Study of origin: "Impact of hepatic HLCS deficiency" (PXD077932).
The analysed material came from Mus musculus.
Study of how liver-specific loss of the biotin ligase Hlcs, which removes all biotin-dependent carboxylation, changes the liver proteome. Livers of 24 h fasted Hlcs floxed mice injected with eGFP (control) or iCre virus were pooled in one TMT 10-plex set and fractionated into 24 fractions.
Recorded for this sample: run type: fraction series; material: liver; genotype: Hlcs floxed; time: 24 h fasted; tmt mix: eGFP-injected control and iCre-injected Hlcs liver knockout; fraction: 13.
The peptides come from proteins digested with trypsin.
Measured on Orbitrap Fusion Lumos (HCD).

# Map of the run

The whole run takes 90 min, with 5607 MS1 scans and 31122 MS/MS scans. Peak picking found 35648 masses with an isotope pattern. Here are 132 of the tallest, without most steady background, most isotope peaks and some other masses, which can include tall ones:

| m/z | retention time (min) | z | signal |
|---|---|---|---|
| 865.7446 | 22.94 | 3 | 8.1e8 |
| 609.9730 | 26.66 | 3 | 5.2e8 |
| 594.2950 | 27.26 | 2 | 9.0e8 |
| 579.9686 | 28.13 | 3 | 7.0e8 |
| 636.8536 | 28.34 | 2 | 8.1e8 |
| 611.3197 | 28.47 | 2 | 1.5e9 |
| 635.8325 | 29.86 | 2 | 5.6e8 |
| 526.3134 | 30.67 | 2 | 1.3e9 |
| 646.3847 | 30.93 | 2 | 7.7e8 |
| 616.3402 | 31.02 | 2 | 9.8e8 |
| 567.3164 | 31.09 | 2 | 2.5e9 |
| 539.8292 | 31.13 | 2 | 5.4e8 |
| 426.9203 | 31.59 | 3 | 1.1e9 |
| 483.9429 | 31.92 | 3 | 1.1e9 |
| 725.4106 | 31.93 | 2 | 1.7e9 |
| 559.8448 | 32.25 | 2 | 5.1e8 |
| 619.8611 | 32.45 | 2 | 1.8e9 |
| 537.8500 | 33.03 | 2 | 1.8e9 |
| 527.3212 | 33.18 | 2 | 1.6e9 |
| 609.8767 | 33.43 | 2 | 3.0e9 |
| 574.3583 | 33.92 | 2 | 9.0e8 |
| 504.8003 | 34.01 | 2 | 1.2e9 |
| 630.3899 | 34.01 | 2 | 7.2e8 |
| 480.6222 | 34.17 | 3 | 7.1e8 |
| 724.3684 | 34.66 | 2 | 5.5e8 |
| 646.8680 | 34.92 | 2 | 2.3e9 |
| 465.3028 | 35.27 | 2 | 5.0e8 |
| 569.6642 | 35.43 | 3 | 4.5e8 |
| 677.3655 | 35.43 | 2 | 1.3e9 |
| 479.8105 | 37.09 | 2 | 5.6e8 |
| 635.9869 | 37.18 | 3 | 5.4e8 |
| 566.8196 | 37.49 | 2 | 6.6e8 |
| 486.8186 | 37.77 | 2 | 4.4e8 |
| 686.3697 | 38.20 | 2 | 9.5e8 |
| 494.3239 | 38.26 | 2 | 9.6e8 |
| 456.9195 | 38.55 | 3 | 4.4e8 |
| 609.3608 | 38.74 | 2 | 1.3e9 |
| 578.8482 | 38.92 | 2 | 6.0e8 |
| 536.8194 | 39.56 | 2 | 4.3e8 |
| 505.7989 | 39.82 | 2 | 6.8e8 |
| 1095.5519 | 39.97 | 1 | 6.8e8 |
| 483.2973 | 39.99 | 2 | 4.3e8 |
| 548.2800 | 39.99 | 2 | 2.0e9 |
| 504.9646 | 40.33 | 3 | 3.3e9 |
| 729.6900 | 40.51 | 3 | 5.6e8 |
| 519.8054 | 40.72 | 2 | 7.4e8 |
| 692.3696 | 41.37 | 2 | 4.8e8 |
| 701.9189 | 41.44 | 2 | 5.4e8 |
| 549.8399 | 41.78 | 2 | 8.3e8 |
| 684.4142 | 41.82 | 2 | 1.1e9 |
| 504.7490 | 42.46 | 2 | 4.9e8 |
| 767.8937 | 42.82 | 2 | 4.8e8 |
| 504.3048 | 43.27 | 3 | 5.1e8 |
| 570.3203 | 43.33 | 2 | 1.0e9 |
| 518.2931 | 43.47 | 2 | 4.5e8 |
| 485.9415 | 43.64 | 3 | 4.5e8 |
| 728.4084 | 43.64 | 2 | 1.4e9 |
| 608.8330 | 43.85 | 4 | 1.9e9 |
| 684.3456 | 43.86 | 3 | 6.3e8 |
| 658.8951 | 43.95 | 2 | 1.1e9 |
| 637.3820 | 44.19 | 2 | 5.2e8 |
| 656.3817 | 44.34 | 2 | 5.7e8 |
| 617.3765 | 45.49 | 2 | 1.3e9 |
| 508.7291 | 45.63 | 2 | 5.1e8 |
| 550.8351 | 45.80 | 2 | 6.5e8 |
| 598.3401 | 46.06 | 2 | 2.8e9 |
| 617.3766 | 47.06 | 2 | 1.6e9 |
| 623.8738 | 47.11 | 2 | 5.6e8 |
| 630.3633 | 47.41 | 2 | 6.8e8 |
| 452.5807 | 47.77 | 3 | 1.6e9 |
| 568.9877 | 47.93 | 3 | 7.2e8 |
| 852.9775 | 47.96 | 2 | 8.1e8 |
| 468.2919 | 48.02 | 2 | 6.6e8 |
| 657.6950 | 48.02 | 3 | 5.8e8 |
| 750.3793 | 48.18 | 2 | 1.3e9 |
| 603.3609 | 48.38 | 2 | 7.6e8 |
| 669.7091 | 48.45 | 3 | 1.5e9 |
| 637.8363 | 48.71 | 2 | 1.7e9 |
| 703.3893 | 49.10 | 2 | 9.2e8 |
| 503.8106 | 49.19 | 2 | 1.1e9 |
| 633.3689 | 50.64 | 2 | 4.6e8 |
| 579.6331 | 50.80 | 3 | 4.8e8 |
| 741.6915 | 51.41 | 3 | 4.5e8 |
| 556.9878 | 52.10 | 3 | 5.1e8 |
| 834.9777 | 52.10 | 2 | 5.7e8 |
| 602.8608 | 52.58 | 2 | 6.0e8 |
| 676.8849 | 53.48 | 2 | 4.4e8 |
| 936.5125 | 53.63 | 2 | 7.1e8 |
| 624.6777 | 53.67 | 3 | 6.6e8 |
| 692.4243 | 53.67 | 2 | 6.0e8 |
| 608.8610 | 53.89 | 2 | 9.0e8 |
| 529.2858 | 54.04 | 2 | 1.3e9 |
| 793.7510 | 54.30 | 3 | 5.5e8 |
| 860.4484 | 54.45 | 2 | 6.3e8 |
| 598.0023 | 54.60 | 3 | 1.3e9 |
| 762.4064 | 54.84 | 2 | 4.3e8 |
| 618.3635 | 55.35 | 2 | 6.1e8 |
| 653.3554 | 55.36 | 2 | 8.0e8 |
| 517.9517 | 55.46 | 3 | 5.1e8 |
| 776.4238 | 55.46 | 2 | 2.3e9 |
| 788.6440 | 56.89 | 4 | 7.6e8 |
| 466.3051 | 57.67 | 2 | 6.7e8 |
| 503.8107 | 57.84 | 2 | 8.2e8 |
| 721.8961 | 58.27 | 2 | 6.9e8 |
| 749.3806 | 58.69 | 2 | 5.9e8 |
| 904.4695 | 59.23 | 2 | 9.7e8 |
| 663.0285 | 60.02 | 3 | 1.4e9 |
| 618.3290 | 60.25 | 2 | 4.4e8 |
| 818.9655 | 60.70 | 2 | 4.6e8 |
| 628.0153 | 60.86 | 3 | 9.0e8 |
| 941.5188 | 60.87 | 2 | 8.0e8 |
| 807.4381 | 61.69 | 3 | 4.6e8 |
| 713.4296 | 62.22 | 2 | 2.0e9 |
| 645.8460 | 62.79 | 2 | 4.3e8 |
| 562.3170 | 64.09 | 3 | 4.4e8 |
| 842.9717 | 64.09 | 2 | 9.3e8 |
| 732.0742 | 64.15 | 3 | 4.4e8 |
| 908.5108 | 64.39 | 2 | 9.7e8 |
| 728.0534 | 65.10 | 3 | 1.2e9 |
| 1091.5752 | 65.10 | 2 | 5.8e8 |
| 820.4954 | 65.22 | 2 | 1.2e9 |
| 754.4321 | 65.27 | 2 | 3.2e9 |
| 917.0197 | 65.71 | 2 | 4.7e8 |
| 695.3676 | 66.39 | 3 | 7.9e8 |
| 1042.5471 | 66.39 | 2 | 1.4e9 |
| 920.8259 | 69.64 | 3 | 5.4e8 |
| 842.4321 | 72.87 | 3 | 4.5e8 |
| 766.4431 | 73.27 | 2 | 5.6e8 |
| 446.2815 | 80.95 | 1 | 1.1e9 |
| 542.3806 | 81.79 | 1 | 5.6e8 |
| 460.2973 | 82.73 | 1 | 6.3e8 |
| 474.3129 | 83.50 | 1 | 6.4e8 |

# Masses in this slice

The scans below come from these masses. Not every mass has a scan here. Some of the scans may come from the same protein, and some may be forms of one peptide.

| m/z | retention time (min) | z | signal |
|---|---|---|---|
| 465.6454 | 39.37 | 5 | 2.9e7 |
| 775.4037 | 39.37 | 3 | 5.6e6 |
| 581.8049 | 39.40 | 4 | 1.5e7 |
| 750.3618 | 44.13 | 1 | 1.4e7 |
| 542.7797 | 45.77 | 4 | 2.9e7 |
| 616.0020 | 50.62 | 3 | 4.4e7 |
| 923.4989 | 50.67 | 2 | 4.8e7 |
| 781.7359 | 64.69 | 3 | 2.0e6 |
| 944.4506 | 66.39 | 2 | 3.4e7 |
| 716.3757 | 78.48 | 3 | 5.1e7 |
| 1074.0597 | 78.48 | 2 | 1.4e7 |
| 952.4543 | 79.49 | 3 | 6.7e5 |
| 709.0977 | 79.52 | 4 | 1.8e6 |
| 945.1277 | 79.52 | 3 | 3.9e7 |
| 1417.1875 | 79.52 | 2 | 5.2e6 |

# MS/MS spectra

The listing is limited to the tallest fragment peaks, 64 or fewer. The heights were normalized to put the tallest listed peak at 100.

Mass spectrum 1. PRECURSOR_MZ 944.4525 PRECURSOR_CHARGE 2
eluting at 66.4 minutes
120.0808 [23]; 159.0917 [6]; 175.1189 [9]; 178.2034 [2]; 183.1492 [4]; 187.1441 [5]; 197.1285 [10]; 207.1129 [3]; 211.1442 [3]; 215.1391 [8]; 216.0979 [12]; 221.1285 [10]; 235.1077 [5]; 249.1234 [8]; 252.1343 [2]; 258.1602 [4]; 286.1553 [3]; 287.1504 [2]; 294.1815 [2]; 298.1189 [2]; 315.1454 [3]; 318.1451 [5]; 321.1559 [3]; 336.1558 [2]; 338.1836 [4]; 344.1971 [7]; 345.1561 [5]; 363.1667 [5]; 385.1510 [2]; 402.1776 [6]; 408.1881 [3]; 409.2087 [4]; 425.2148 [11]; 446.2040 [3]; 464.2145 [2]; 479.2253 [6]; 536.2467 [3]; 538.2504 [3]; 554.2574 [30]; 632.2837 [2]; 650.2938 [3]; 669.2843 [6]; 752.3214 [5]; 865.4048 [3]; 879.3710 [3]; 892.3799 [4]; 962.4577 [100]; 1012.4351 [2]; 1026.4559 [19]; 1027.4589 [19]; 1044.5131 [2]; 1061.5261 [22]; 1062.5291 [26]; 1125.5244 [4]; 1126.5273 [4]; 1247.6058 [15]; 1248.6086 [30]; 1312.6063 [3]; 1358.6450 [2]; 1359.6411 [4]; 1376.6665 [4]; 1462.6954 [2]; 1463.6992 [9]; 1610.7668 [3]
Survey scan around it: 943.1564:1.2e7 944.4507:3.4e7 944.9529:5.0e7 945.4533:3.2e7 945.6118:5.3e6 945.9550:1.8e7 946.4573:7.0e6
Possible sequences:
1. ITFSQWVPLM(+15.99)DESYR, fairly high
Protein: Bifunctional epoxide hydrolase 2 (Ephx2, P34914)
Identified fragments:
120.0808 [23] <imm(F)>; 159.0917 [6] <imm(W)>; 175.1189 [9] <y1+>; 178.2034 [2] <n/a>; 183.1492 [4] <n/a>; 187.1441 [5] <a2+>; 197.1285 [10] <b2-H2O+>; 207.1129 [3] <n/a>; 211.1442 [3] <n/a>; 215.1391 [8] <b2+>; 216.0979 [12] <n/a>; 221.1285 [10] <n/a>; 235.1077 [5] <n/a>; 249.1234 [8] <n/a>; 252.1343 [2] <n/a>; 258.1602 [4] <n/a>; 286.1553 [3] <n/a>; 287.1504 [2] <n/a>; 294.1815 [2] <n/a>; 298.1189 [2] <n/a>; 315.1454 [3] <n/a>; 318.1451 [5] <int(TFS-H2O)>; 321.1559 [3] <y2-NH3+>; 336.1558 [2] <int(TFS)>; 338.1836 [4] <y2+>; 344.1971 [7] <b3-H2O+>; 345.1561 [5] <int(FSQ-H2O)>; 363.1667 [5] <int(FSQ)>; 385.1510 [2] <n/a>; 402.1776 [6] <int(SQW)>; 408.1881 [3] <y3-NH3+>; 409.2087 [4] <n/a>; 425.2148 [11] <y3+>; 446.2040 [3] <n/a>; 464.2145 [2] <int(TFSQ)>; 479.2253 [6] <n/a>; 536.2467 [3] <y4-H2O+>; 538.2504 [3] <n/a>; 554.2574 [30] <y4+>; 632.2837 [2] <n/a>; 650.2938 [3] <n/a>; 669.2843 [6] <y5+>; 752.3214 [5] <y6-CH4SO+>; 865.4048 [3] <y7-CH4SO+>; 879.3710 [3] <n/a>; 892.3799 [4] <n/a>; 962.4577 [100] <y8-CH4SO+>; 1012.4351 [2] <n/a>; 1026.4559 [19] <y8+>; 1027.4589 [19] <y8+ iso1>; 1044.5131 [2] <n/a>; 1061.5261 [22] <y9-CH4SO+>; 1062.5291 [26] <y9-CH4SO+ iso1>; 1125.5244 [4] <y9+>; 1126.5273 [4] <y9+ iso1>; 1247.6058 [15] <y10-CH4SO+>; 1248.6086 [30] <n/a>; 1312.6063 [3] <n/a>; 1358.6450 [2] <n/a>; 1359.6411 [4] <n/a>; 1376.6665 [4] <n/a>; 1462.6954 [2] <y12-CH4SO+>; 1463.6992 [9] <b12+>; 1610.7668 [3] <n/a>

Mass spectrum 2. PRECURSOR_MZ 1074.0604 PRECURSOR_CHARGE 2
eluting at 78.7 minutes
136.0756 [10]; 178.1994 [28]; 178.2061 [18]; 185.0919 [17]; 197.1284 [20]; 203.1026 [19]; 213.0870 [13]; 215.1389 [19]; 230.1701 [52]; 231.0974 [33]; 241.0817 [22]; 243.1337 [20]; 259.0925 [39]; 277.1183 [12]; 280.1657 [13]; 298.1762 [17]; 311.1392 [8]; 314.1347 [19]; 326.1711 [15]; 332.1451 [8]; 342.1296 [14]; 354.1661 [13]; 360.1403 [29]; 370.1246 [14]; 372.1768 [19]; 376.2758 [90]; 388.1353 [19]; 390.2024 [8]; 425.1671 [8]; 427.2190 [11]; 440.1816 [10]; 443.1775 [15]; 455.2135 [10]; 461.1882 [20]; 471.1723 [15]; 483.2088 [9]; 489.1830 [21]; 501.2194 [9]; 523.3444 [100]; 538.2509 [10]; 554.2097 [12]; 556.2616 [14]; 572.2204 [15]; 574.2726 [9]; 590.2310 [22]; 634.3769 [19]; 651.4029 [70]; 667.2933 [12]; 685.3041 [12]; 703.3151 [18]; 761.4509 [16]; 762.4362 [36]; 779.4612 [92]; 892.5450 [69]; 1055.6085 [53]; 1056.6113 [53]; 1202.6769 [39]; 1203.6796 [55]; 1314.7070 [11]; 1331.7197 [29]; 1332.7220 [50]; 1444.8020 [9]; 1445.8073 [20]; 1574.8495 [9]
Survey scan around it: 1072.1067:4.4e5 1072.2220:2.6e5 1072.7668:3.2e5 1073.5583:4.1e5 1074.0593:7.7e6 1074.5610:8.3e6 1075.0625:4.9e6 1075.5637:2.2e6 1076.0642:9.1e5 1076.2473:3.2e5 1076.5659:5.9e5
Possible sequences:
1. ITTEEEIEFYIQQFK(+229.16), high
Protein: Bifunctional epoxide hydrolase 2 (Ephx2, P34914)
Identified fragments:
136.0756 [10] <imm(Y)>; 178.1994 [28] <n/a>; 178.2061 [18] <n/a>; 185.0919 [17] <int(TT-H2O)>; 197.1284 [20] <b2-H2O+>; 203.1026 [19] <int(TT)>; 213.0870 [13] <int(TE-H2O)>; 215.1389 [19] <b2+>; 230.1701 [52] <intact tag>; 231.0974 [33] <int(TE)>; 241.0817 [22] <int(EE-H2O)>; 243.1337 [20] <int(EI)>; 259.0925 [39] <int(EE)>; 277.1183 [12] <int(EF)>; 280.1657 [13] <n/a>; 298.1762 [17] <b3-H2O+>; 311.1392 [8] <int(FY)>; 314.1347 [19] <int(TTE-H2O)>; 326.1711 [15] <n/a>; 332.1451 [8] <int(TTE)>; 342.1296 [14] <int(TEE-H2O)>; 354.1661 [13] <int(EEI-H2O)>; 360.1403 [29] <int(TEE)>; 370.1246 [14] <int(EEE-H2O)>; 372.1768 [19] <int(EEI)>; 376.2758 [90] <y1+>; 388.1353 [19] <int(EEE)>; 390.2024 [8] <int(IEF)>; 425.1671 [8] <n/a>; 427.2190 [11] <b4-H2O+>; 440.1816 [10] <int(EFY)>; 443.1775 [15] <n/a>; 455.2135 [10] <n/a>; 461.1882 [20] <int(TTEE)>; 471.1723 [15] <n/a>; 483.2088 [9] <n/a>; 489.1830 [21] <int(TEEE)>; 501.2194 [9] <int(EEEI)>; 523.3444 [100] <y2+>; 538.2509 [10] <n/a>; 554.2097 [12] <n/a>; 556.2616 [14] <b5-H2O+>; 572.2204 [15] <n/a>; 574.2726 [9] <b5+>; 590.2310 [22] <n/a>; 634.3769 [19] <y3-NH3+>; 651.4029 [70] <y3+>; 667.2933 [12] <n/a>; 685.3041 [12] <b6-H2O+>; 703.3151 [18] <b6+>; 761.4509 [16] <y4-H2O+>; 762.4362 [36] <y4-NH3+>; 779.4612 [92] <y4+>; 892.5450 [69] <y5+>; 1055.6085 [53] <y6+>; 1056.6113 [53] <y6+ iso1>; 1202.6769 [39] <y7+>; 1203.6796 [55] <y7+ iso1>; 1314.7070 [11] <n/a>; 1331.7197 [29] <y8+>; 1332.7220 [50] <n/a>; 1444.8020 [9] <y9+>; 1445.8073 [20] <n/a>; 1574.8495 [9] <n/a>

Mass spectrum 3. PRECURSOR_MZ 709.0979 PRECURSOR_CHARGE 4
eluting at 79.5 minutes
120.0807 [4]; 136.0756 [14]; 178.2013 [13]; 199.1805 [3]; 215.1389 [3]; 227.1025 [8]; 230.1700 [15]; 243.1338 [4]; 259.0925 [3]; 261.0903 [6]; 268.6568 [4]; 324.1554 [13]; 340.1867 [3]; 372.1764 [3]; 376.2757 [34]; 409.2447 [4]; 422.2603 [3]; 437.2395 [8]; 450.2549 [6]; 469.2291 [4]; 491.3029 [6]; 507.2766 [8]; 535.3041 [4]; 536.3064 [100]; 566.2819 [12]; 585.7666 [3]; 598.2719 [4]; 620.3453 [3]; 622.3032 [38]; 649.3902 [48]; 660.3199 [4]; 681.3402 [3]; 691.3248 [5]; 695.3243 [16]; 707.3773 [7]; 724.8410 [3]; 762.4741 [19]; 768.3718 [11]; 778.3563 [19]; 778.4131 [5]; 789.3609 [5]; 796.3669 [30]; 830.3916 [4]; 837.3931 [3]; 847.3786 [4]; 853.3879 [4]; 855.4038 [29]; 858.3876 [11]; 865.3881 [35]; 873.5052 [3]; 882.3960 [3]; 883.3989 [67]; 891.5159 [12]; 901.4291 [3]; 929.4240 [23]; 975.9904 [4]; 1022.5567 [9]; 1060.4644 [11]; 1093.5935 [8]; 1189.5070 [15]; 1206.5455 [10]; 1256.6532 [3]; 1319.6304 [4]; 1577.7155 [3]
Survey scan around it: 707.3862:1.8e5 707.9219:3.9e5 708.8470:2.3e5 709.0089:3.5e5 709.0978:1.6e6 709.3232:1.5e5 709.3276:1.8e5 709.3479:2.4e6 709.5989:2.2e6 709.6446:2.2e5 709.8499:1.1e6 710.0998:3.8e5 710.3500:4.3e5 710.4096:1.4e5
Possible sequences:
1. (+229.16)-GYGDSSSPPEIEEYAMELLC(+57.02)K(+229.16), high
Protein: Bifunctional epoxide hydrolase 2 (Ephx2, P34914)
Identified fragments:
120.0807 [4] <n/a>; 136.0756 [14] <imm(Y)>; 178.2013 [13] <n/a>; 199.1805 [3] <n/a>; 215.1389 [3] <int(EI-CO)>; 227.1025 [8] <int(PE)>; 230.1700 [15] <intact tag>; 243.1338 [4] <int(EI)>; 259.0925 [3] <int(EE)>; 261.0903 [6] <int(ME)>; 268.6568 [4] <y2++>; 324.1554 [13] <int(PPE)>; 340.1867 [3] <int(PEI)>; 372.1764 [3] <int(EIE)>; 376.2757 [34] <y1+>; 409.2447 [4] <n/a>; 422.2603 [3] <a2+>; 437.2395 [8] <int(PPEI)>; 450.2549 [6] <b2+>; 469.2291 [4] <int(PEIE)>; 491.3029 [6] <n/a>; 507.2766 [8] <b3+>; 535.3041 [4] <n/a>; 536.3064 [100] <y2+>; 566.2819 [12] <int(PPEIE)>; 585.7666 [3] <n/a>; 598.2719 [4] <int(PEIEE)>; 620.3453 [3] <n/a>; 622.3032 [38] <b4+>; 649.3902 [48] <y3+>; 660.3199 [4] <n/a>; 681.3402 [3] <n/a>; 691.3248 [5] <b5-H2O+>; 695.3243 [16] <int(PPEIEE)>; 707.3773 [7] <n/a>; 724.8410 [3] <n/a>; 762.4741 [19] <y4+>; 768.3718 [11] <a6+>; 778.3563 [19] <b6-H2O+>; 778.4131 [5] <n/a>; 789.3609 [5] <n/a>; 796.3669 [30] <b6+>; 830.3916 [4] <n/a>; 837.3931 [3] <n/a>; 847.3786 [4] <n/a>; 853.3879 [4] <n/a>; 855.4038 [29] <a7+>; 858.3876 [11] <n/a>; 865.3881 [35] <b7-H2O+>; 873.5052 [3] <y5-H2O+>; 882.3960 [3] <n/a>; 883.3989 [67] <b7+>; 891.5159 [12] <y5+>; 901.4291 [3] <n/a>; 929.4240 [23] <n/a>; 975.9904 [4] <y14++>; 1022.5567 [9] <y6+>; 1060.4644 [11] <n/a>; 1093.5935 [8] <y7+>; 1189.5070 [15] <n/a>; 1206.5455 [10] <b10+>; 1256.6532 [3] <y8+>; 1319.6304 [4] <b11+>; 1577.7155 [3] <b13+>

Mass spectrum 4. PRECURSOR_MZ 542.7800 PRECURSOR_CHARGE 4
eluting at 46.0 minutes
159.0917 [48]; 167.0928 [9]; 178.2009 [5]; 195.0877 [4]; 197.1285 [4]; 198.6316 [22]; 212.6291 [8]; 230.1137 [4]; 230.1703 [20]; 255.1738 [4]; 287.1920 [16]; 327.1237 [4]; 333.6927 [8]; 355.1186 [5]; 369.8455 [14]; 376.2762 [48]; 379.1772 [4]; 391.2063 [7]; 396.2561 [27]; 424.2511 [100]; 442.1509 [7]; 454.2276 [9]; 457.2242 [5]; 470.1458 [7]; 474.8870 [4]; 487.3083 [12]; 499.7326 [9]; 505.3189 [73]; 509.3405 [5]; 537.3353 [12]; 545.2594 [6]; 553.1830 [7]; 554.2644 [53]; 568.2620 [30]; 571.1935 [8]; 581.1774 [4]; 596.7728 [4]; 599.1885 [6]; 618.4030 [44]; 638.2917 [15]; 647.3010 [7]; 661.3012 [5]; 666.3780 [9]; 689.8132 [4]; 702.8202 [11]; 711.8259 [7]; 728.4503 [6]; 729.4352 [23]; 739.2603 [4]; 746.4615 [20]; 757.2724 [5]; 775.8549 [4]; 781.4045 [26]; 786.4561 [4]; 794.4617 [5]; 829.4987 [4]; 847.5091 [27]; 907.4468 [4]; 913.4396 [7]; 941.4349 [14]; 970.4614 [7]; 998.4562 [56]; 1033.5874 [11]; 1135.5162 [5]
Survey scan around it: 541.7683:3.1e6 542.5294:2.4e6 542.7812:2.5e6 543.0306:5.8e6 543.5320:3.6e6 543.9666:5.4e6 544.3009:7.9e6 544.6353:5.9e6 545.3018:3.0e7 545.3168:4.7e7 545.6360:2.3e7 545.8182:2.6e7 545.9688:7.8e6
Possible sequences:
1. (+229.16)-GHIEDC(+57.02)GHWTQIEK(+229.16), high
Protein: Bifunctional epoxide hydrolase 2 (Ephx2, P34914)
Identified fragments:
159.0917 [48] <imm(W)>; 167.0928 [9] <int(GH-CO)>; 178.2009 [5] <n/a>; 195.0877 [4] <int(GH)>; 197.1285 [4] <n/a>; 198.6316 [22] <n/a>; 212.6291 [8] <b2++>; 230.1137 [4] <int(TQ)>; 230.1703 [20] <intact tag>; 255.1738 [4] <n/a>; 287.1920 [16] <b1+>; 327.1237 [4] <n/a>; 333.6927 [8] <b4++>; 355.1186 [5] <int(C(+57.02)GH)>; 369.8455 [14] <n/a>; 376.2762 [48] <y1+>; 379.1772 [4] <b8+++>; 391.2063 [7] <b5++>; 396.2561 [27] <a2+>; 424.2511 [100] <b2+>; 442.1509 [7] <n/a>; 454.2276 [9] <n/a>; 457.2242 [5] <n/a>; 470.1458 [7] <int(DC(+57.02)GH)>; 474.8870 [4] <b10+++>; 487.3083 [12] <y2-H2O+>; 499.7326 [9] <b7++>; 505.3189 [73] <y2+>; 509.3405 [5] <a3+>; 537.3353 [12] <b3+>; 545.2594 [6] <n/a>; 553.1830 [7] <n/a>; 554.2644 [53] <n/a>; 568.2620 [30] <b8++>; 571.1935 [8] <n/a>; 581.1774 [4] <n/a>; 596.7728 [4] <n/a>; 599.1885 [6] <n/a>; 618.4030 [44] <y3+>; 638.2917 [15] <n/a>; 647.3010 [7] <n/a>; 661.3012 [5] <b9++>; 666.3780 [9] <b4+>; 689.8132 [4] <n/a>; 702.8202 [11] <b10-H2O++>; 711.8259 [7] <b10++>; 728.4503 [6] <y4-H2O+>; 729.4352 [23] <y4-NH3+>; 739.2603 [4] <n/a>; 746.4615 [20] <y4+>; 757.2724 [5] <n/a>; 775.8549 [4] <b11++>; 781.4045 [26] <b5+>; 786.4561 [4] <n/a>; 794.4617 [5] <n/a>; 829.4987 [4] <y5-H2O+>; 847.5091 [27] <y5+>; 907.4468 [4] <n/a>; 913.4396 [7] <a6+>; 941.4349 [14] <b6+>; 970.4614 [7] <a7+>; 998.4562 [56] <b7+>; 1033.5874 [11] <y6+>; 1135.5162 [5] <b8+>

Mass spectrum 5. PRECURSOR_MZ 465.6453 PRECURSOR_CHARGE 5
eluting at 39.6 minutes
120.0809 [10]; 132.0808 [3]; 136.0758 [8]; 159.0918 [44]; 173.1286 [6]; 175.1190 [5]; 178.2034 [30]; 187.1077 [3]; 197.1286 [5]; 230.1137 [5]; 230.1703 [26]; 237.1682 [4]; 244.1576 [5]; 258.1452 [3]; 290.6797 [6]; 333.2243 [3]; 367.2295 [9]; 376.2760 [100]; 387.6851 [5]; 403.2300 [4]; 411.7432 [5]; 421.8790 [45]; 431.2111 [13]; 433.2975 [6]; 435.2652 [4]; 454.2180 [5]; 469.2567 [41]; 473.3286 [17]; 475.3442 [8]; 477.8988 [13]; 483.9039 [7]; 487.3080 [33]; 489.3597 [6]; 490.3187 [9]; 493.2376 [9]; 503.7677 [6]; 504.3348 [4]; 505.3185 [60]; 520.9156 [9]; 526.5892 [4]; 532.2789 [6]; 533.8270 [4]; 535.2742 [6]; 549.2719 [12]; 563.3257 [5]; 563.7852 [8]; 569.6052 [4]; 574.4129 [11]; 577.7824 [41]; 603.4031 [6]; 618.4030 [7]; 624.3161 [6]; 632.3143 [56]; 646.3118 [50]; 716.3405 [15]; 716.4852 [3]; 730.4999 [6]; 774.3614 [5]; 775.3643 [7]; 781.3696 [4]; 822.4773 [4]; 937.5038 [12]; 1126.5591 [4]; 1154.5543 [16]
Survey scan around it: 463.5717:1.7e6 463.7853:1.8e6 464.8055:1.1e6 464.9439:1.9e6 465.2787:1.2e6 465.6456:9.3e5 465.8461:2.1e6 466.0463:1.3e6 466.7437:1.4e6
Against scan 4, the neutral mass is about 156.10 Da heavier. Recurring here: that scan's y1+, y2+ and y3+. Shifted by that mass, divided by the ion's charge: scan 4's b2++ to 290.68 (b3++ here), b4+ to 822.48 (b5+ here), b4++ to 411.74 (b5++ here), b5+ to 937.50 (b6+ here), b5++ to 469.26 (b6++ here).
Possible sequences:
1. (+229.16)-RGHIEDC(+57.02)GHWTQIEK(+229.16), high
Protein: Bifunctional epoxide hydrolase 2 (Ephx2, P34914)
Identified fragments:
120.0809 [10] <n/a>; 132.0808 [3] <n/a>; 136.0758 [8] <n/a>; 159.0918 [44] <imm(W)>; 173.1286 [6] <n/a>; 175.1190 [5] <n/a>; 178.2034 [30] <n/a>; 187.1077 [3] <n/a>; 197.1286 [5] <n/a>; 230.1137 [5] <int(TQ)>; 230.1703 [26] <intact tag>; 237.1682 [4] <n/a>; 244.1576 [5] <y2-H2O++>; 258.1452 [3] <n/a>; 290.6797 [6] <b3++>; 333.2243 [3] <n/a>; 367.2295 [9] <n/a>; 376.2760 [100] <y1+>; 387.6851 [5] <n/a>; 403.2300 [4] <b5-NH3++>; 411.7432 [5] <b5++>; 421.8790 [45] <n/a>; 431.2111 [13] <b9+++>; 433.2975 [6] <n/a>; 435.2652 [4] <n/a>; 454.2180 [5] <n/a>; 469.2567 [41] <b6++>; 473.3286 [17] <n/a>; 475.3442 [8] <n/a>; 477.8988 [13] <n/a>; 483.9039 [7] <n/a>; 487.3080 [33] <y2-H2O+>; 489.3597 [6] <n/a>; 490.3187 [9] <n/a>; 493.2376 [9] <b10+++>; 503.7677 [6] <n/a>; 504.3348 [4] <n/a>; 505.3185 [60] <y2+>; 520.9156 [9] <n/a>; 526.5892 [4] <n/a>; 532.2789 [6] <n/a>; 533.8270 [4] <n/a>; 535.2742 [6] <n/a>; 549.2719 [12] <b7++>; 563.3257 [5] <b3-NH3+>; 563.7852 [8] <n/a>; 569.6052 [4] <b12+++>; 574.4129 [11] <n/a>; 577.7824 [41] <b8++>; 603.4031 [6] <n/a>; 618.4030 [7] <y3+>; 624.3161 [6] <n/a>; 632.3143 [56] <n/a>; 646.3118 [50] <b9++>; 716.3405 [15] <n/a>; 716.4852 [3] <n/a>; 730.4999 [6] <n/a>; 774.3614 [5] <n/a>; 775.3643 [7] <n/a>; 781.3696 [4] <b11-NH3++>; 822.4773 [4] <b5+>; 937.5038 [12] <b6+>; 1126.5591 [4] <a8+>; 1154.5543 [16] <b8+>

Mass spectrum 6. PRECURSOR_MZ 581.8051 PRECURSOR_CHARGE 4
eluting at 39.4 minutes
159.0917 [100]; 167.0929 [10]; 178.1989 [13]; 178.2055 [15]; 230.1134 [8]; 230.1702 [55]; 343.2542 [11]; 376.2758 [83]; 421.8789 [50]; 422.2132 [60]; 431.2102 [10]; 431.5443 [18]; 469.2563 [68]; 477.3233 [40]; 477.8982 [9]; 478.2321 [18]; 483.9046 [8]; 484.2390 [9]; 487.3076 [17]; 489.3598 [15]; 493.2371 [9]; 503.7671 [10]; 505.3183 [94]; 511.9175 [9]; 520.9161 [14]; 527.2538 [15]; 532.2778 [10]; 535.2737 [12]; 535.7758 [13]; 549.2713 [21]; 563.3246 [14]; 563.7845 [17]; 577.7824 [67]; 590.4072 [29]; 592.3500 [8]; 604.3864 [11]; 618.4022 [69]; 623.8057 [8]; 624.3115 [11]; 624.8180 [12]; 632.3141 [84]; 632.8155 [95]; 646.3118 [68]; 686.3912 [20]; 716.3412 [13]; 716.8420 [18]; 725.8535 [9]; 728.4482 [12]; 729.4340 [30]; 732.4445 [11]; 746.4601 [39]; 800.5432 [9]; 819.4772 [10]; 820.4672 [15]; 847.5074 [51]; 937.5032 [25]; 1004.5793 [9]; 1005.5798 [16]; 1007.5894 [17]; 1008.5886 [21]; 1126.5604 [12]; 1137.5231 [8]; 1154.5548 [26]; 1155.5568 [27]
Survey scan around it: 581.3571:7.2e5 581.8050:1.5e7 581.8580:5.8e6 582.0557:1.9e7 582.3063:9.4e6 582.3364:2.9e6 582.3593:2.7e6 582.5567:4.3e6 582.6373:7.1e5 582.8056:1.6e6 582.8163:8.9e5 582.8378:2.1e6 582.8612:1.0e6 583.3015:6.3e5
The same neutral mass as scan 5, in a different charge state and at about the same time. The peaks in common include that scan's b8+, b8++, b9++, b9+++, b10+++, y1+, y2+ and y3+.
Possible sequences:
1. (+229.16)-RGHIEDC(+57.02)GHWTQIEK(+229.16), high
Protein: Bifunctional epoxide hydrolase 2 (Ephx2, P34914)
Identified fragments:
159.0917 [100] <imm(W)>; 167.0929 [10] <n/a>; 178.1989 [13] <n/a>; 178.2055 [15] <n/a>; 230.1134 [8] <int(TQ)>; 230.1702 [55] <intact tag>; 343.2542 [11] <n/a>; 376.2758 [83] <y1+>; 421.8789 [50] <n/a>; 422.2132 [60] <n/a>; 431.2102 [10] <b9+++>; 431.5443 [18] <n/a>; 469.2563 [68] <b6++>; 477.3233 [40] <n/a>; 477.8982 [9] <n/a>; 478.2321 [18] <n/a>; 483.9046 [8] <n/a>; 484.2390 [9] <n/a>; 487.3076 [17] <y2-H2O+>; 489.3598 [15] <n/a>; 493.2371 [9] <b10+++>; 503.7671 [10] <n/a>; 505.3183 [94] <y2+>; 511.9175 [9] <n/a>; 520.9161 [14] <n/a>; 527.2538 [15] <n/a>; 532.2778 [10] <n/a>; 535.2737 [12] <n/a>; 535.7758 [13] <n/a>; 549.2713 [21] <b7++>; 563.3246 [14] <b3-NH3+>; 563.7845 [17] <n/a>; 577.7824 [67] <b8++>; 590.4072 [29] <n/a>; 592.3500 [8] <n/a>; 604.3864 [11] <n/a>; 618.4022 [69] <y3+>; 623.8057 [8] <n/a>; 624.3115 [11] <n/a>; 624.8180 [12] <n/a>; 632.3141 [84] <n/a>; 632.8155 [95] <n/a>; 646.3118 [68] <b9++>; 686.3912 [20] <n/a>; 716.3412 [13] <n/a>; 716.8420 [18] <n/a>; 725.8535 [9] <n/a>; 728.4482 [12] <y4-H2O+>; 729.4340 [30] <y4-NH3+>; 732.4445 [11] <n/a>; 746.4601 [39] <y4+>; 800.5432 [9] <n/a>; 819.4772 [10] <n/a>; 820.4672 [15] <n/a>; 847.5074 [51] <y5+>; 937.5032 [25] <b6+>; 1004.5793 [9] <n/a>; 1005.5798 [16] <n/a>; 1007.5894 [17] <n/a>; 1008.5886 [21] <n/a>; 1126.5604 [12] <a8+>; 1137.5231 [8] <b8-NH3+>; 1154.5548 [26] <b8+>; 1155.5568 [27] <b8+ iso1>

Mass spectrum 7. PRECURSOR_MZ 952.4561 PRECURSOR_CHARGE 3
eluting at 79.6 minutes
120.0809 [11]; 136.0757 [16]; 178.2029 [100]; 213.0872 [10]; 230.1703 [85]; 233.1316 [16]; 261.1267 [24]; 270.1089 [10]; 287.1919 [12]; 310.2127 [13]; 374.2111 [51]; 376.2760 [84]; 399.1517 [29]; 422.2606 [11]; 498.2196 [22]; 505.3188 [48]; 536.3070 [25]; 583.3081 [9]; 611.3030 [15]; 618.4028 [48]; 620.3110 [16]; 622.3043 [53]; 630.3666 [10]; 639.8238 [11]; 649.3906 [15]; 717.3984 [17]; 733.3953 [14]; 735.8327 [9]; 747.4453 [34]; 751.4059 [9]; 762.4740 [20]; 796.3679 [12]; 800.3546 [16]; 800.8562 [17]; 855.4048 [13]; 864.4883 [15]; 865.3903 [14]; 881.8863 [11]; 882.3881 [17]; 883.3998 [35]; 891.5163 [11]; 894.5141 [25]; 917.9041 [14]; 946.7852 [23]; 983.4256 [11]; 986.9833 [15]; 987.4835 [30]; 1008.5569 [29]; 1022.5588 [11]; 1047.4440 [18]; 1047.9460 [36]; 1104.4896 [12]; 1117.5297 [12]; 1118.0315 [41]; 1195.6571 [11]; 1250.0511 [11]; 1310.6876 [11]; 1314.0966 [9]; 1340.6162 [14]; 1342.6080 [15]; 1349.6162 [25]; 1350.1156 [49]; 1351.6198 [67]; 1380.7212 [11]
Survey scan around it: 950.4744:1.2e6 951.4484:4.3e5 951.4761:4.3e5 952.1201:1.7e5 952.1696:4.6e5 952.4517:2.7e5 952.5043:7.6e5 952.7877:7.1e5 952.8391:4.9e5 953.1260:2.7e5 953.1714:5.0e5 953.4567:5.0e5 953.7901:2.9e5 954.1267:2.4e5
Compared with scan 3, the neutral mass is about 21.98 Da heavier. The peaks in common include scan 3's b6+, b7+, y1+, y2+, y3+, y4+, y5+ and y6+. Moved by the same mass, divided by the ion's charge: that scan's y14++ to 986.98.
Possible sequences:
1. (+229.16)-GYGDSSSPPEIEEYAMELLC(+57.02)K(+229.16) plus a sodium ion in place of a proton (+21.982 Da), site not determined, fairly high
Protein: Bifunctional epoxide hydrolase 2 (Ephx2, P34914)
Identified fragments:
120.0809 [11] <n/a>; 136.0757 [16] <imm(Y)>; 178.2029 [100] <n/a>; 213.0872 [10] <n/a>; 230.1703 [85] <intact tag>; 233.1316 [16] <n/a>; 261.1267 [24] <n/a>; 270.1089 [10] <n/a>; 287.1919 [12] <b1+>; 310.2127 [13] <n/a>; 374.2111 [51] <n/a>; 376.2760 [84] <y1+>; 399.1517 [29] <n/a>; 422.2606 [11] <a2+>; 498.2196 [22] <n/a>; 505.3188 [48] <n/a>; 536.3070 [25] <y2+>; 583.3081 [9] <n/a>; 611.3030 [15] <n/a>; 618.4028 [48] <n/a>; 620.3110 [16] <n/a>; 622.3043 [53] <b4+>; 630.3666 [10] <n/a>; 639.8238 [11] <n/a>; 649.3906 [15] <y3+>; 717.3984 [17] <n/a>; 733.3953 [14] <n/a>; 735.8327 [9] <n/a>; 747.4453 [34] <n/a>; 751.4059 [9] <n/a>; 762.4740 [20] <y4+>; 796.3679 [12] <b6+>; 800.3546 [16] <n/a>; 800.8562 [17] <n/a>; 855.4048 [13] <a7+>; 864.4883 [15] <n/a>; 865.3903 [14] <b7-H2O+>; 881.8863 [11] <n/a>; 882.3881 [17] <n/a>; 883.3998 [35] <b7+>; 891.5163 [11] <y5+>; 894.5141 [25] <n/a>; 917.9041 [14] <n/a>; 946.7852 [23] <precursor-NH3+++>; 983.4256 [11] <n/a>; 986.9833 [15] <y14++>; 987.4835 [30] <y14++ iso1>; 1008.5569 [29] <n/a>; 1022.5588 [11] <y6+>; 1047.4440 [18] <n/a>; 1047.9460 [36] <n/a>; 1104.4896 [12] <n/a>; 1117.5297 [12] <y17++>; 1118.0315 [41] <n/a>; 1195.6571 [11] <n/a>; 1250.0511 [11] <n/a>; 1310.6876 [11] <n/a>; 1314.0966 [9] <n/a>; 1340.6162 [14] <n/a>; 1342.6080 [15] <n/a>; 1349.6162 [25] <n/a>; 1350.1156 [49] <n/a>; 1351.6198 [67] <n/a>; 1380.7212 [11] <n/a>

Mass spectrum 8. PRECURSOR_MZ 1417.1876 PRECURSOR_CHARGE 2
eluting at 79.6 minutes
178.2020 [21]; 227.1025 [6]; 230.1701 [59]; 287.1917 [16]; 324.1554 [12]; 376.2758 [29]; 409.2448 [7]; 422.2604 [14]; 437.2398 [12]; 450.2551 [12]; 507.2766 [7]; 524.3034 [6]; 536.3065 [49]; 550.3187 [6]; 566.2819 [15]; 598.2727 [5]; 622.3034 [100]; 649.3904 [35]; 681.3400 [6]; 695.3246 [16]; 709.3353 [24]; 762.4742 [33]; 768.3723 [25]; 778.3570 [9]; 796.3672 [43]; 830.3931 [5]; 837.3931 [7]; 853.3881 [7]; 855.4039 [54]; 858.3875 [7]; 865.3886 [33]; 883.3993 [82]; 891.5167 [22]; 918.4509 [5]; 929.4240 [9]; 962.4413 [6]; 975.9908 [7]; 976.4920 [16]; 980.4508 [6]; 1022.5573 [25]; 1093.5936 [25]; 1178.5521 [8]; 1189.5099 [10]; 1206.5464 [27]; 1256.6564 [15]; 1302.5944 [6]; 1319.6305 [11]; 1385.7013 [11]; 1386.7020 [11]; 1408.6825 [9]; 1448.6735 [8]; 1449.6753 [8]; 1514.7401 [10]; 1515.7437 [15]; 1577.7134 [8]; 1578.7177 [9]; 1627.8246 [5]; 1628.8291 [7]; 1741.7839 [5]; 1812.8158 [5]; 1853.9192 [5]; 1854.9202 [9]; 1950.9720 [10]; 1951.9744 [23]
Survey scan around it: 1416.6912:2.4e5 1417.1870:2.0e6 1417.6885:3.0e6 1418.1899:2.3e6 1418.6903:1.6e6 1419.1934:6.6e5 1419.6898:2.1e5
Same neutral mass as scan 3, at another charge and at about the same time. The peaks in common include that scan's y2+, y3+, y4+, y5+, y6+, y7+, y8+ and y14++.
Possible sequences:
1. (+229.16)-GYGDSSSPPEIEEYAMELLC(+57.02)K(+229.16), high
Protein: Bifunctional epoxide hydrolase 2 (Ephx2, P34914)
Identified fragments:
178.2020 [21] <n/a>; 227.1025 [6] <int(PE)>; 230.1701 [59] <intact tag>; 287.1917 [16] <b1+>; 324.1554 [12] <int(PPE)>; 376.2758 [29] <y1+>; 409.2448 [7] <n/a>; 422.2604 [14] <a2+>; 437.2398 [12] <int(PPEI)>; 450.2551 [12] <b2+>; 507.2766 [7] <b3+>; 524.3034 [6] <n/a>; 536.3065 [49] <y2+>; 550.3187 [6] <n/a>; 566.2819 [15] <int(PPEIE)>; 598.2727 [5] <int(PEIEE)>; 622.3034 [100] <b4+>; 649.3904 [35] <y3+>; 681.3400 [6] <a5+>; 695.3246 [16] <int(PPEIEE)>; 709.3353 [24] <b5+>; 762.4742 [33] <y4+>; 768.3723 [25] <a6+>; 778.3570 [9] <b6-H2O+>; 796.3672 [43] <b6+>; 830.3931 [5] <n/a>; 837.3931 [7] <n/a>; 853.3881 [7] <n/a>; 855.4039 [54] <a7+>; 858.3875 [7] <n/a>; 865.3886 [33] <b7-H2O+>; 883.3993 [82] <b7+>; 891.5167 [22] <y5+>; 918.4509 [5] <y13-H2O++>; 929.4240 [9] <n/a>; 962.4413 [6] <b8-H2O+>; 975.9908 [7] <y14++>; 976.4920 [16] <y14++ iso1>; 980.4508 [6] <b8+>; 1022.5573 [25] <y6+>; 1093.5936 [25] <y7+>; 1178.5521 [8] <a10+>; 1189.5099 [10] <n/a>; 1206.5464 [27] <b10+>; 1256.6564 [15] <y8+>; 1302.5944 [6] <n/a>; 1319.6305 [11] <b11+>; 1385.7013 [11] <y9+>; 1386.7020 [11] <y9+ iso1>; 1408.6825 [9] <precursor-NH3++>; 1448.6735 [8] <b12+>; 1449.6753 [8] <b12+ iso1>; 1514.7401 [10] <y10+>; 1515.7437 [15] <y10+ iso1>; 1577.7134 [8] <b13+>; 1578.7177 [9] <b13+ iso1>; 1627.8246 [5] <y11+>; 1628.8291 [7] <y11+ iso1>; 1741.7839 [5] <n/a>; 1812.8158 [5] <n/a>; 1853.9192 [5] <y13+>; 1854.9202 [9] <y13+ iso1>; 1950.9720 [10] <y14+>; 1951.9744 [23] <y14+ iso1>

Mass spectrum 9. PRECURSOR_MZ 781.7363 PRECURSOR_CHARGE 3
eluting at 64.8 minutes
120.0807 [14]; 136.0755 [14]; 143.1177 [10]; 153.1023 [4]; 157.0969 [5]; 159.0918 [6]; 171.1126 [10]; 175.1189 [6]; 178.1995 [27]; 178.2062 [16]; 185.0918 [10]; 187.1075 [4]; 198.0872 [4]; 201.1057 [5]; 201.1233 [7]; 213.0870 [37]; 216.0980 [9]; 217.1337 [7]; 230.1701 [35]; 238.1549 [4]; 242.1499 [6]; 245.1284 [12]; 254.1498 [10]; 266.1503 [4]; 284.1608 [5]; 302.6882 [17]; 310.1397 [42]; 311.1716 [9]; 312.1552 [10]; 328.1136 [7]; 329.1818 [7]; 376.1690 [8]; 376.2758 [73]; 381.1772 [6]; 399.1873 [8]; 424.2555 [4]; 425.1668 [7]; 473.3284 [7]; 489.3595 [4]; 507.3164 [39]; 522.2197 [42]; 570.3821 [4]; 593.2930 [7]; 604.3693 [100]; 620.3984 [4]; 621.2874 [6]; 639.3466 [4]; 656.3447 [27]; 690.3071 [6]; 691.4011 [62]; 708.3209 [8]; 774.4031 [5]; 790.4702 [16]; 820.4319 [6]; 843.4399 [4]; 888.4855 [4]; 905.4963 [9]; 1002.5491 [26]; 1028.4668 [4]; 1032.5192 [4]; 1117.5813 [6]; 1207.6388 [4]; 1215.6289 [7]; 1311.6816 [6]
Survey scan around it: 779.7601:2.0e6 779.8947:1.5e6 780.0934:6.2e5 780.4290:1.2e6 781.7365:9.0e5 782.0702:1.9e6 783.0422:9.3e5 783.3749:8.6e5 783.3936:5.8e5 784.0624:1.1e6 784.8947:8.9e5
Possible sequences:
1. AVASLNTPFMPPDPDVSPMK(+229.16), high
Protein: Bifunctional epoxide hydrolase 2 (Ephx2, P34914)
Identified fragments:
120.0807 [14] <imm(F)>; 136.0755 [14] <n/a>; 143.1177 [10] <a2+>; 153.1023 [4] <b2-H2O+>; 157.0969 [5] <int(SP-CO)>; 159.0918 [6] <n/a>; 171.1126 [10] <b2+>; 175.1189 [6] <n/a>; 178.1995 [27] <n/a>; 178.2062 [16] <n/a>; 185.0918 [10] <int(SP)>; 187.1075 [4] <int(VS)>; 198.0872 [4] <int(NT-H2O)>; 201.1057 [5] <n/a>; 201.1233 [7] <int(SL)>; 213.0870 [37] <int(PD)>; 216.0980 [9] <int(NT)>; 217.1337 [7] <int(PF-CO)>; 230.1701 [35] <intact tag>; 238.1549 [4] <n/a>; 242.1499 [6] <b3+>; 245.1284 [12] <int(PF)>; 254.1498 [10] <n/a>; 266.1503 [4] <int(VSP-H2O)>; 284.1608 [5] <int(VSP)>; 302.6882 [17] <y3++>; 310.1397 [42] <int(PPD)>; 311.1716 [9] <b4-H2O+>; 312.1552 [10] <int(PDV)>; 328.1136 [7] <int(DPD)>; 329.1818 [7] <b4+>; 376.1690 [8] <int(PFM)>; 376.2758 [73] <y1+>; 381.1772 [6] <n/a>; 399.1873 [8] <int(PDVS)>; 424.2555 [4] <b5-H2O+>; 425.1668 [7] <int(PDPD)>; 473.3284 [7] <n/a>; 489.3595 [4] <n/a>; 507.3164 [39] <y2+>; 522.2197 [42] <int(PPDPD)>; 570.3821 [4] <n/a>; 593.2930 [7] <n/a>; 604.3693 [100] <y3+>; 620.3984 [4] <n/a>; 621.2874 [6] <int(PPDPDV)>; 639.3466 [4] <b7-H2O+>; 656.3447 [27] <y10++>; 690.3071 [6] <n/a>; 691.4011 [62] <y4+>; 708.3209 [8] <n/a>; 774.4031 [5] <n/a>; 790.4702 [16] <y5+>; 820.4319 [6] <n/a>; 843.4399 [4] <n/a>; 888.4855 [4] <n/a>; 905.4963 [9] <y6+>; 1002.5491 [26] <y7+>; 1028.4668 [4] <n/a>; 1032.5192 [4] <b10+>; 1117.5813 [6] <y8+>; 1207.6388 [4] <n/a>; 1215.6289 [7] <n/a>; 1311.6816 [6] <y10+>

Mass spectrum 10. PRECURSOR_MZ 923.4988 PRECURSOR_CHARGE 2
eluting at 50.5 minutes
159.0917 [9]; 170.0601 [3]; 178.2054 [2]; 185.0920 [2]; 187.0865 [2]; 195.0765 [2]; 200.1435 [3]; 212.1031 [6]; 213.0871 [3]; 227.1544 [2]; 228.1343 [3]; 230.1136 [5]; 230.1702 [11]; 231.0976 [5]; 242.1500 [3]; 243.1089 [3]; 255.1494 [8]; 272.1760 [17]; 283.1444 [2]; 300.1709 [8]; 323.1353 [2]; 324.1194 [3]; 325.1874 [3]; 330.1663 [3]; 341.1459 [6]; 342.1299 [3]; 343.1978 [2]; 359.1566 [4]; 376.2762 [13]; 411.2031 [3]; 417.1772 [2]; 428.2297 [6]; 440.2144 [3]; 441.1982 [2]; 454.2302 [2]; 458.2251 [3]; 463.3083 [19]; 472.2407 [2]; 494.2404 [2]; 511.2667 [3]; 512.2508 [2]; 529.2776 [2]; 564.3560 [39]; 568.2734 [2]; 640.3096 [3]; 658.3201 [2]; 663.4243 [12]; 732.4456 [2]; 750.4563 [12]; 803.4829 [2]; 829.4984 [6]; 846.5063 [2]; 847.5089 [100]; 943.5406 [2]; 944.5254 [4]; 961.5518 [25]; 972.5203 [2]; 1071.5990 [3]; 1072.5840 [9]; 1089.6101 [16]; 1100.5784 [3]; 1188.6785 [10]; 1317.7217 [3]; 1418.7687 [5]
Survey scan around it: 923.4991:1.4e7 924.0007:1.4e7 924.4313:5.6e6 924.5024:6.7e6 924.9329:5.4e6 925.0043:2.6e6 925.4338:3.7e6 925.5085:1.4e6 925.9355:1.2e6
Possible sequences:
1. WLQTEVQNPSVTSK(+229.16), high
Protein: Bifunctional epoxide hydrolase 2 (Ephx2, P34914)
Identified fragments:
159.0917 [9] <imm(W)>; 170.0601 [3] <n/a>; 178.2054 [2] <n/a>; 185.0920 [2] <int(PS)>; 187.0865 [2] <n/a>; 195.0765 [2] <n/a>; 200.1435 [3] <n/a>; 212.1031 [6] <int(NP)>; 213.0871 [3] <int(TE-H2O)>; 227.1544 [2] <n/a>; 228.1343 [3] <int(VQ)>; 230.1136 [5] <int(QT)>; 230.1702 [11] <intact tag>; 231.0976 [5] <int(TE)>; 242.1500 [3] <int(LQ)>; 243.1089 [3] <int(QN)>; 255.1494 [8] <n/a>; 272.1760 [17] <a2+>; 283.1444 [2] <n/a>; 300.1709 [8] <b2+>; 323.1353 [2] <n/a>; 324.1194 [3] <n/a>; 325.1874 [3] <int(LQT-H2O)>; 330.1663 [3] <int(TEV)>; 341.1459 [6] <int(QTE-H2O)>; 342.1299 [3] <n/a>; 343.1978 [2] <int(LQT)>; 359.1566 [4] <int(QTE)>; 376.2762 [13] <y1+>; 411.2031 [3] <b3-NH3+>; 417.1772 [2] <n/a>; 428.2297 [6] <b3+>; 440.2144 [3] <n/a>; 441.1982 [2] <n/a>; 454.2302 [2] <n/a>; 458.2251 [3] <int(QTEV)>; 463.3083 [19] <y2+>; 472.2407 [2] <int(LQTE)>; 494.2404 [2] <n/a>; 511.2667 [3] <b4-H2O+>; 512.2508 [2] <b4-NH3+>; 529.2776 [2] <b4+>; 564.3560 [39] <y3+>; 568.2734 [2] <n/a>; 640.3096 [3] <b5-H2O+>; 658.3201 [2] <b5+>; 663.4243 [12] <y4+>; 732.4456 [2] <y5-H2O+>; 750.4563 [12] <y5+>; 803.4829 [2] <n/a>; 829.4984 [6] <y6-H2O+>; 846.5063 [2] <n/a>; 847.5089 [100] <y6+>; 943.5406 [2] <y7-H2O+>; 944.5254 [4] <y7-NH3+>; 961.5518 [25] <y7+>; 972.5203 [2] <n/a>; 1071.5990 [3] <y8-H2O+>; 1072.5840 [9] <y8-NH3+>; 1089.6101 [16] <y8+>; 1100.5784 [3] <n/a>; 1188.6785 [10] <y9+>; 1317.7217 [3] <y10+>; 1418.7687 [5] <y11+>

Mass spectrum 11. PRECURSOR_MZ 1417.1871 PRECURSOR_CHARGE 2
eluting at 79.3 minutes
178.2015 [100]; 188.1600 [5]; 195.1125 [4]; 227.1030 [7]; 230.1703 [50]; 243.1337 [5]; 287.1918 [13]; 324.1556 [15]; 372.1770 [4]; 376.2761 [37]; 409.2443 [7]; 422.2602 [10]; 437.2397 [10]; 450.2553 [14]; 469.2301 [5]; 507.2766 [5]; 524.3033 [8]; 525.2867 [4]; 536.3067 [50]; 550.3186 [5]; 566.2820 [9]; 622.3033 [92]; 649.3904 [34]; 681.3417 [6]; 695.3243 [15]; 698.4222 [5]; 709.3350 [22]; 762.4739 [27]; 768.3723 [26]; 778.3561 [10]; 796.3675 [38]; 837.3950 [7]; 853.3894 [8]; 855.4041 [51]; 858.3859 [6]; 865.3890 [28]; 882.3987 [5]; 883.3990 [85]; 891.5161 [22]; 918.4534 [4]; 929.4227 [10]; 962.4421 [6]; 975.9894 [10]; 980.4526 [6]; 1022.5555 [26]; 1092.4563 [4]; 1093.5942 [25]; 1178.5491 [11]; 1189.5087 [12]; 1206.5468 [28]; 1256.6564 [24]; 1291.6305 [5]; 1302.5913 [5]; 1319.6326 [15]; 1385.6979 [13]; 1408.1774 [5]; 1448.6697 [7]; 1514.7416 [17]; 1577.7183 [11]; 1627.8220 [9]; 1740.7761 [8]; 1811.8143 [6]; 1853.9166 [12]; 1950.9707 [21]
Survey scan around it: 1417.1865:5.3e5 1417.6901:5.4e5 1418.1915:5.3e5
The same precursor as scan 8 and at about the same time. The peaks in common include that scan's y7+, y8+, y9+, y10+, y11+, y13+, y14+ and y14++.
Possible sequences:
1. (+229.16)-GYGDSSSPPEIEEYAMELLC(+57.02)K(+229.16), high
Protein: Bifunctional epoxide hydrolase 2 (Ephx2, P34914)
Identified fragments:
178.2015 [100] <n/a>; 188.1600 [5] <n/a>; 195.1125 [4] <int(PP)>; 227.1030 [7] <int(PE)>; 230.1703 [50] <intact tag>; 243.1337 [5] <int(EI)>; 287.1918 [13] <b1+>; 324.1556 [15] <int(PPE)>; 372.1770 [4] <int(EIE)>; 376.2761 [37] <y1+>; 409.2443 [7] <n/a>; 422.2602 [10] <a2+>; 437.2397 [10] <int(PPEI)>; 450.2553 [14] <b2+>; 469.2301 [5] <int(PEIE)>; 507.2766 [5] <b3+>; 524.3033 [8] <n/a>; 525.2867 [4] <n/a>; 536.3067 [50] <y2+>; 550.3186 [5] <n/a>; 566.2820 [9] <int(PPEIE)>; 622.3033 [92] <b4+>; 649.3904 [34] <y3+>; 681.3417 [6] <a5+>; 695.3243 [15] <int(PPEIEE)>; 698.4222 [5] <n/a>; 709.3350 [22] <b5+>; 762.4739 [27] <y4+>; 768.3723 [26] <a6+>; 778.3561 [10] <b6-H2O+>; 796.3675 [38] <b6+>; 837.3950 [7] <n/a>; 853.3894 [8] <n/a>; 855.4041 [51] <a7+>; 858.3859 [6] <n/a>; 865.3890 [28] <b7-H2O+>; 882.3987 [5] <n/a>; 883.3990 [85] <b7+>; 891.5161 [22] <y5+>; 918.4534 [4] <y13-H2O++>; 929.4227 [10] <n/a>; 962.4421 [6] <b8-H2O+>; 975.9894 [10] <y14++>; 980.4526 [6] <b8+>; 1022.5555 [26] <y6+>; 1092.4563 [4] <n/a>; 1093.5942 [25] <y7+>; 1178.5491 [11] <a10+>; 1189.5087 [12] <n/a>; 1206.5468 [28] <b10+>; 1256.6564 [24] <y8+>; 1291.6305 [5] <a11+>; 1302.5913 [5] <n/a>; 1319.6326 [15] <b11+>; 1385.6979 [13] <y9+>; 1408.1774 [5] <precursor-H2O++>; 1448.6697 [7] <b12+>; 1514.7416 [17] <y10+>; 1577.7183 [11] <b13+>; 1627.8220 [9] <y11+>; 1740.7761 [8] <b14+>; 1811.8143 [6] <b15+>; 1853.9166 [12] <y13+>; 1950.9707 [21] <y14+>

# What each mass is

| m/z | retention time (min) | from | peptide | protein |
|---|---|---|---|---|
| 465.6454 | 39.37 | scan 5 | (+229.16)-RGHIEDC(+57.02)GHWTQIEK(+229.16) | Ephx2 |
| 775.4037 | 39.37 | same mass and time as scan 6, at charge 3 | (+229.16)-RGHIEDC(+57.02)GHWTQIEK(+229.16) | Ephx2 |
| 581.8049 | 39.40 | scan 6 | (+229.16)-RGHIEDC(+57.02)GHWTQIEK(+229.16) | Ephx2 |
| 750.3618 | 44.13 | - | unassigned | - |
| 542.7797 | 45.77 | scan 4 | (+229.16)-GHIEDC(+57.02)GHWTQIEK(+229.16) | Ephx2 |
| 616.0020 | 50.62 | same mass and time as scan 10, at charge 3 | WLQTEVQNPSVTSK(+229.16) | Ephx2 |
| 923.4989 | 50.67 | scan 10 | WLQTEVQNPSVTSK(+229.16) | Ephx2 |
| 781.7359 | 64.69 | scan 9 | AVASLNTPFMPPDPDVSPMK(+229.16) | Ephx2 |
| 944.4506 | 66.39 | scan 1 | ITFSQWVPLM(+15.99)DESYR | Ephx2 |
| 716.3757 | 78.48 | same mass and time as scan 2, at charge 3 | ITTEEEIEFYIQQFK(+229.16) | Ephx2 |
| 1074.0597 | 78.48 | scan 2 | ITTEEEIEFYIQQFK(+229.16) | Ephx2 |
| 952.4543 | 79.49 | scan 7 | (+229.16)-GYGDSSSPPEIEEYAMELLC(+57.02)K(+229.16) plus a sodium ion in place of a proton (+21.982 Da), site not determined | Ephx2 |
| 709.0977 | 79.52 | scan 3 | (+229.16)-GYGDSSSPPEIEEYAMELLC(+57.02)K(+229.16) | Ephx2 |
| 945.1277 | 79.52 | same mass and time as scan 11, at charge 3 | (+229.16)-GYGDSSSPPEIEEYAMELLC(+57.02)K(+229.16) | Ephx2 |
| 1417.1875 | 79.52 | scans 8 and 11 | (+229.16)-GYGDSSSPPEIEEYAMELLC(+57.02)K(+229.16) | Ephx2 |

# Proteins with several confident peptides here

- Scans 1, 2, 3, 4, 5, 6, 7, 8, 9, 10 and 11: 7 peptides of Bifunctional epoxide hydrolase 2 (Ephx2, P34914). These scans cover residues 58-72, 293-313, 352-371, 440-454, 515-529 and 540-553 of its 554 residues.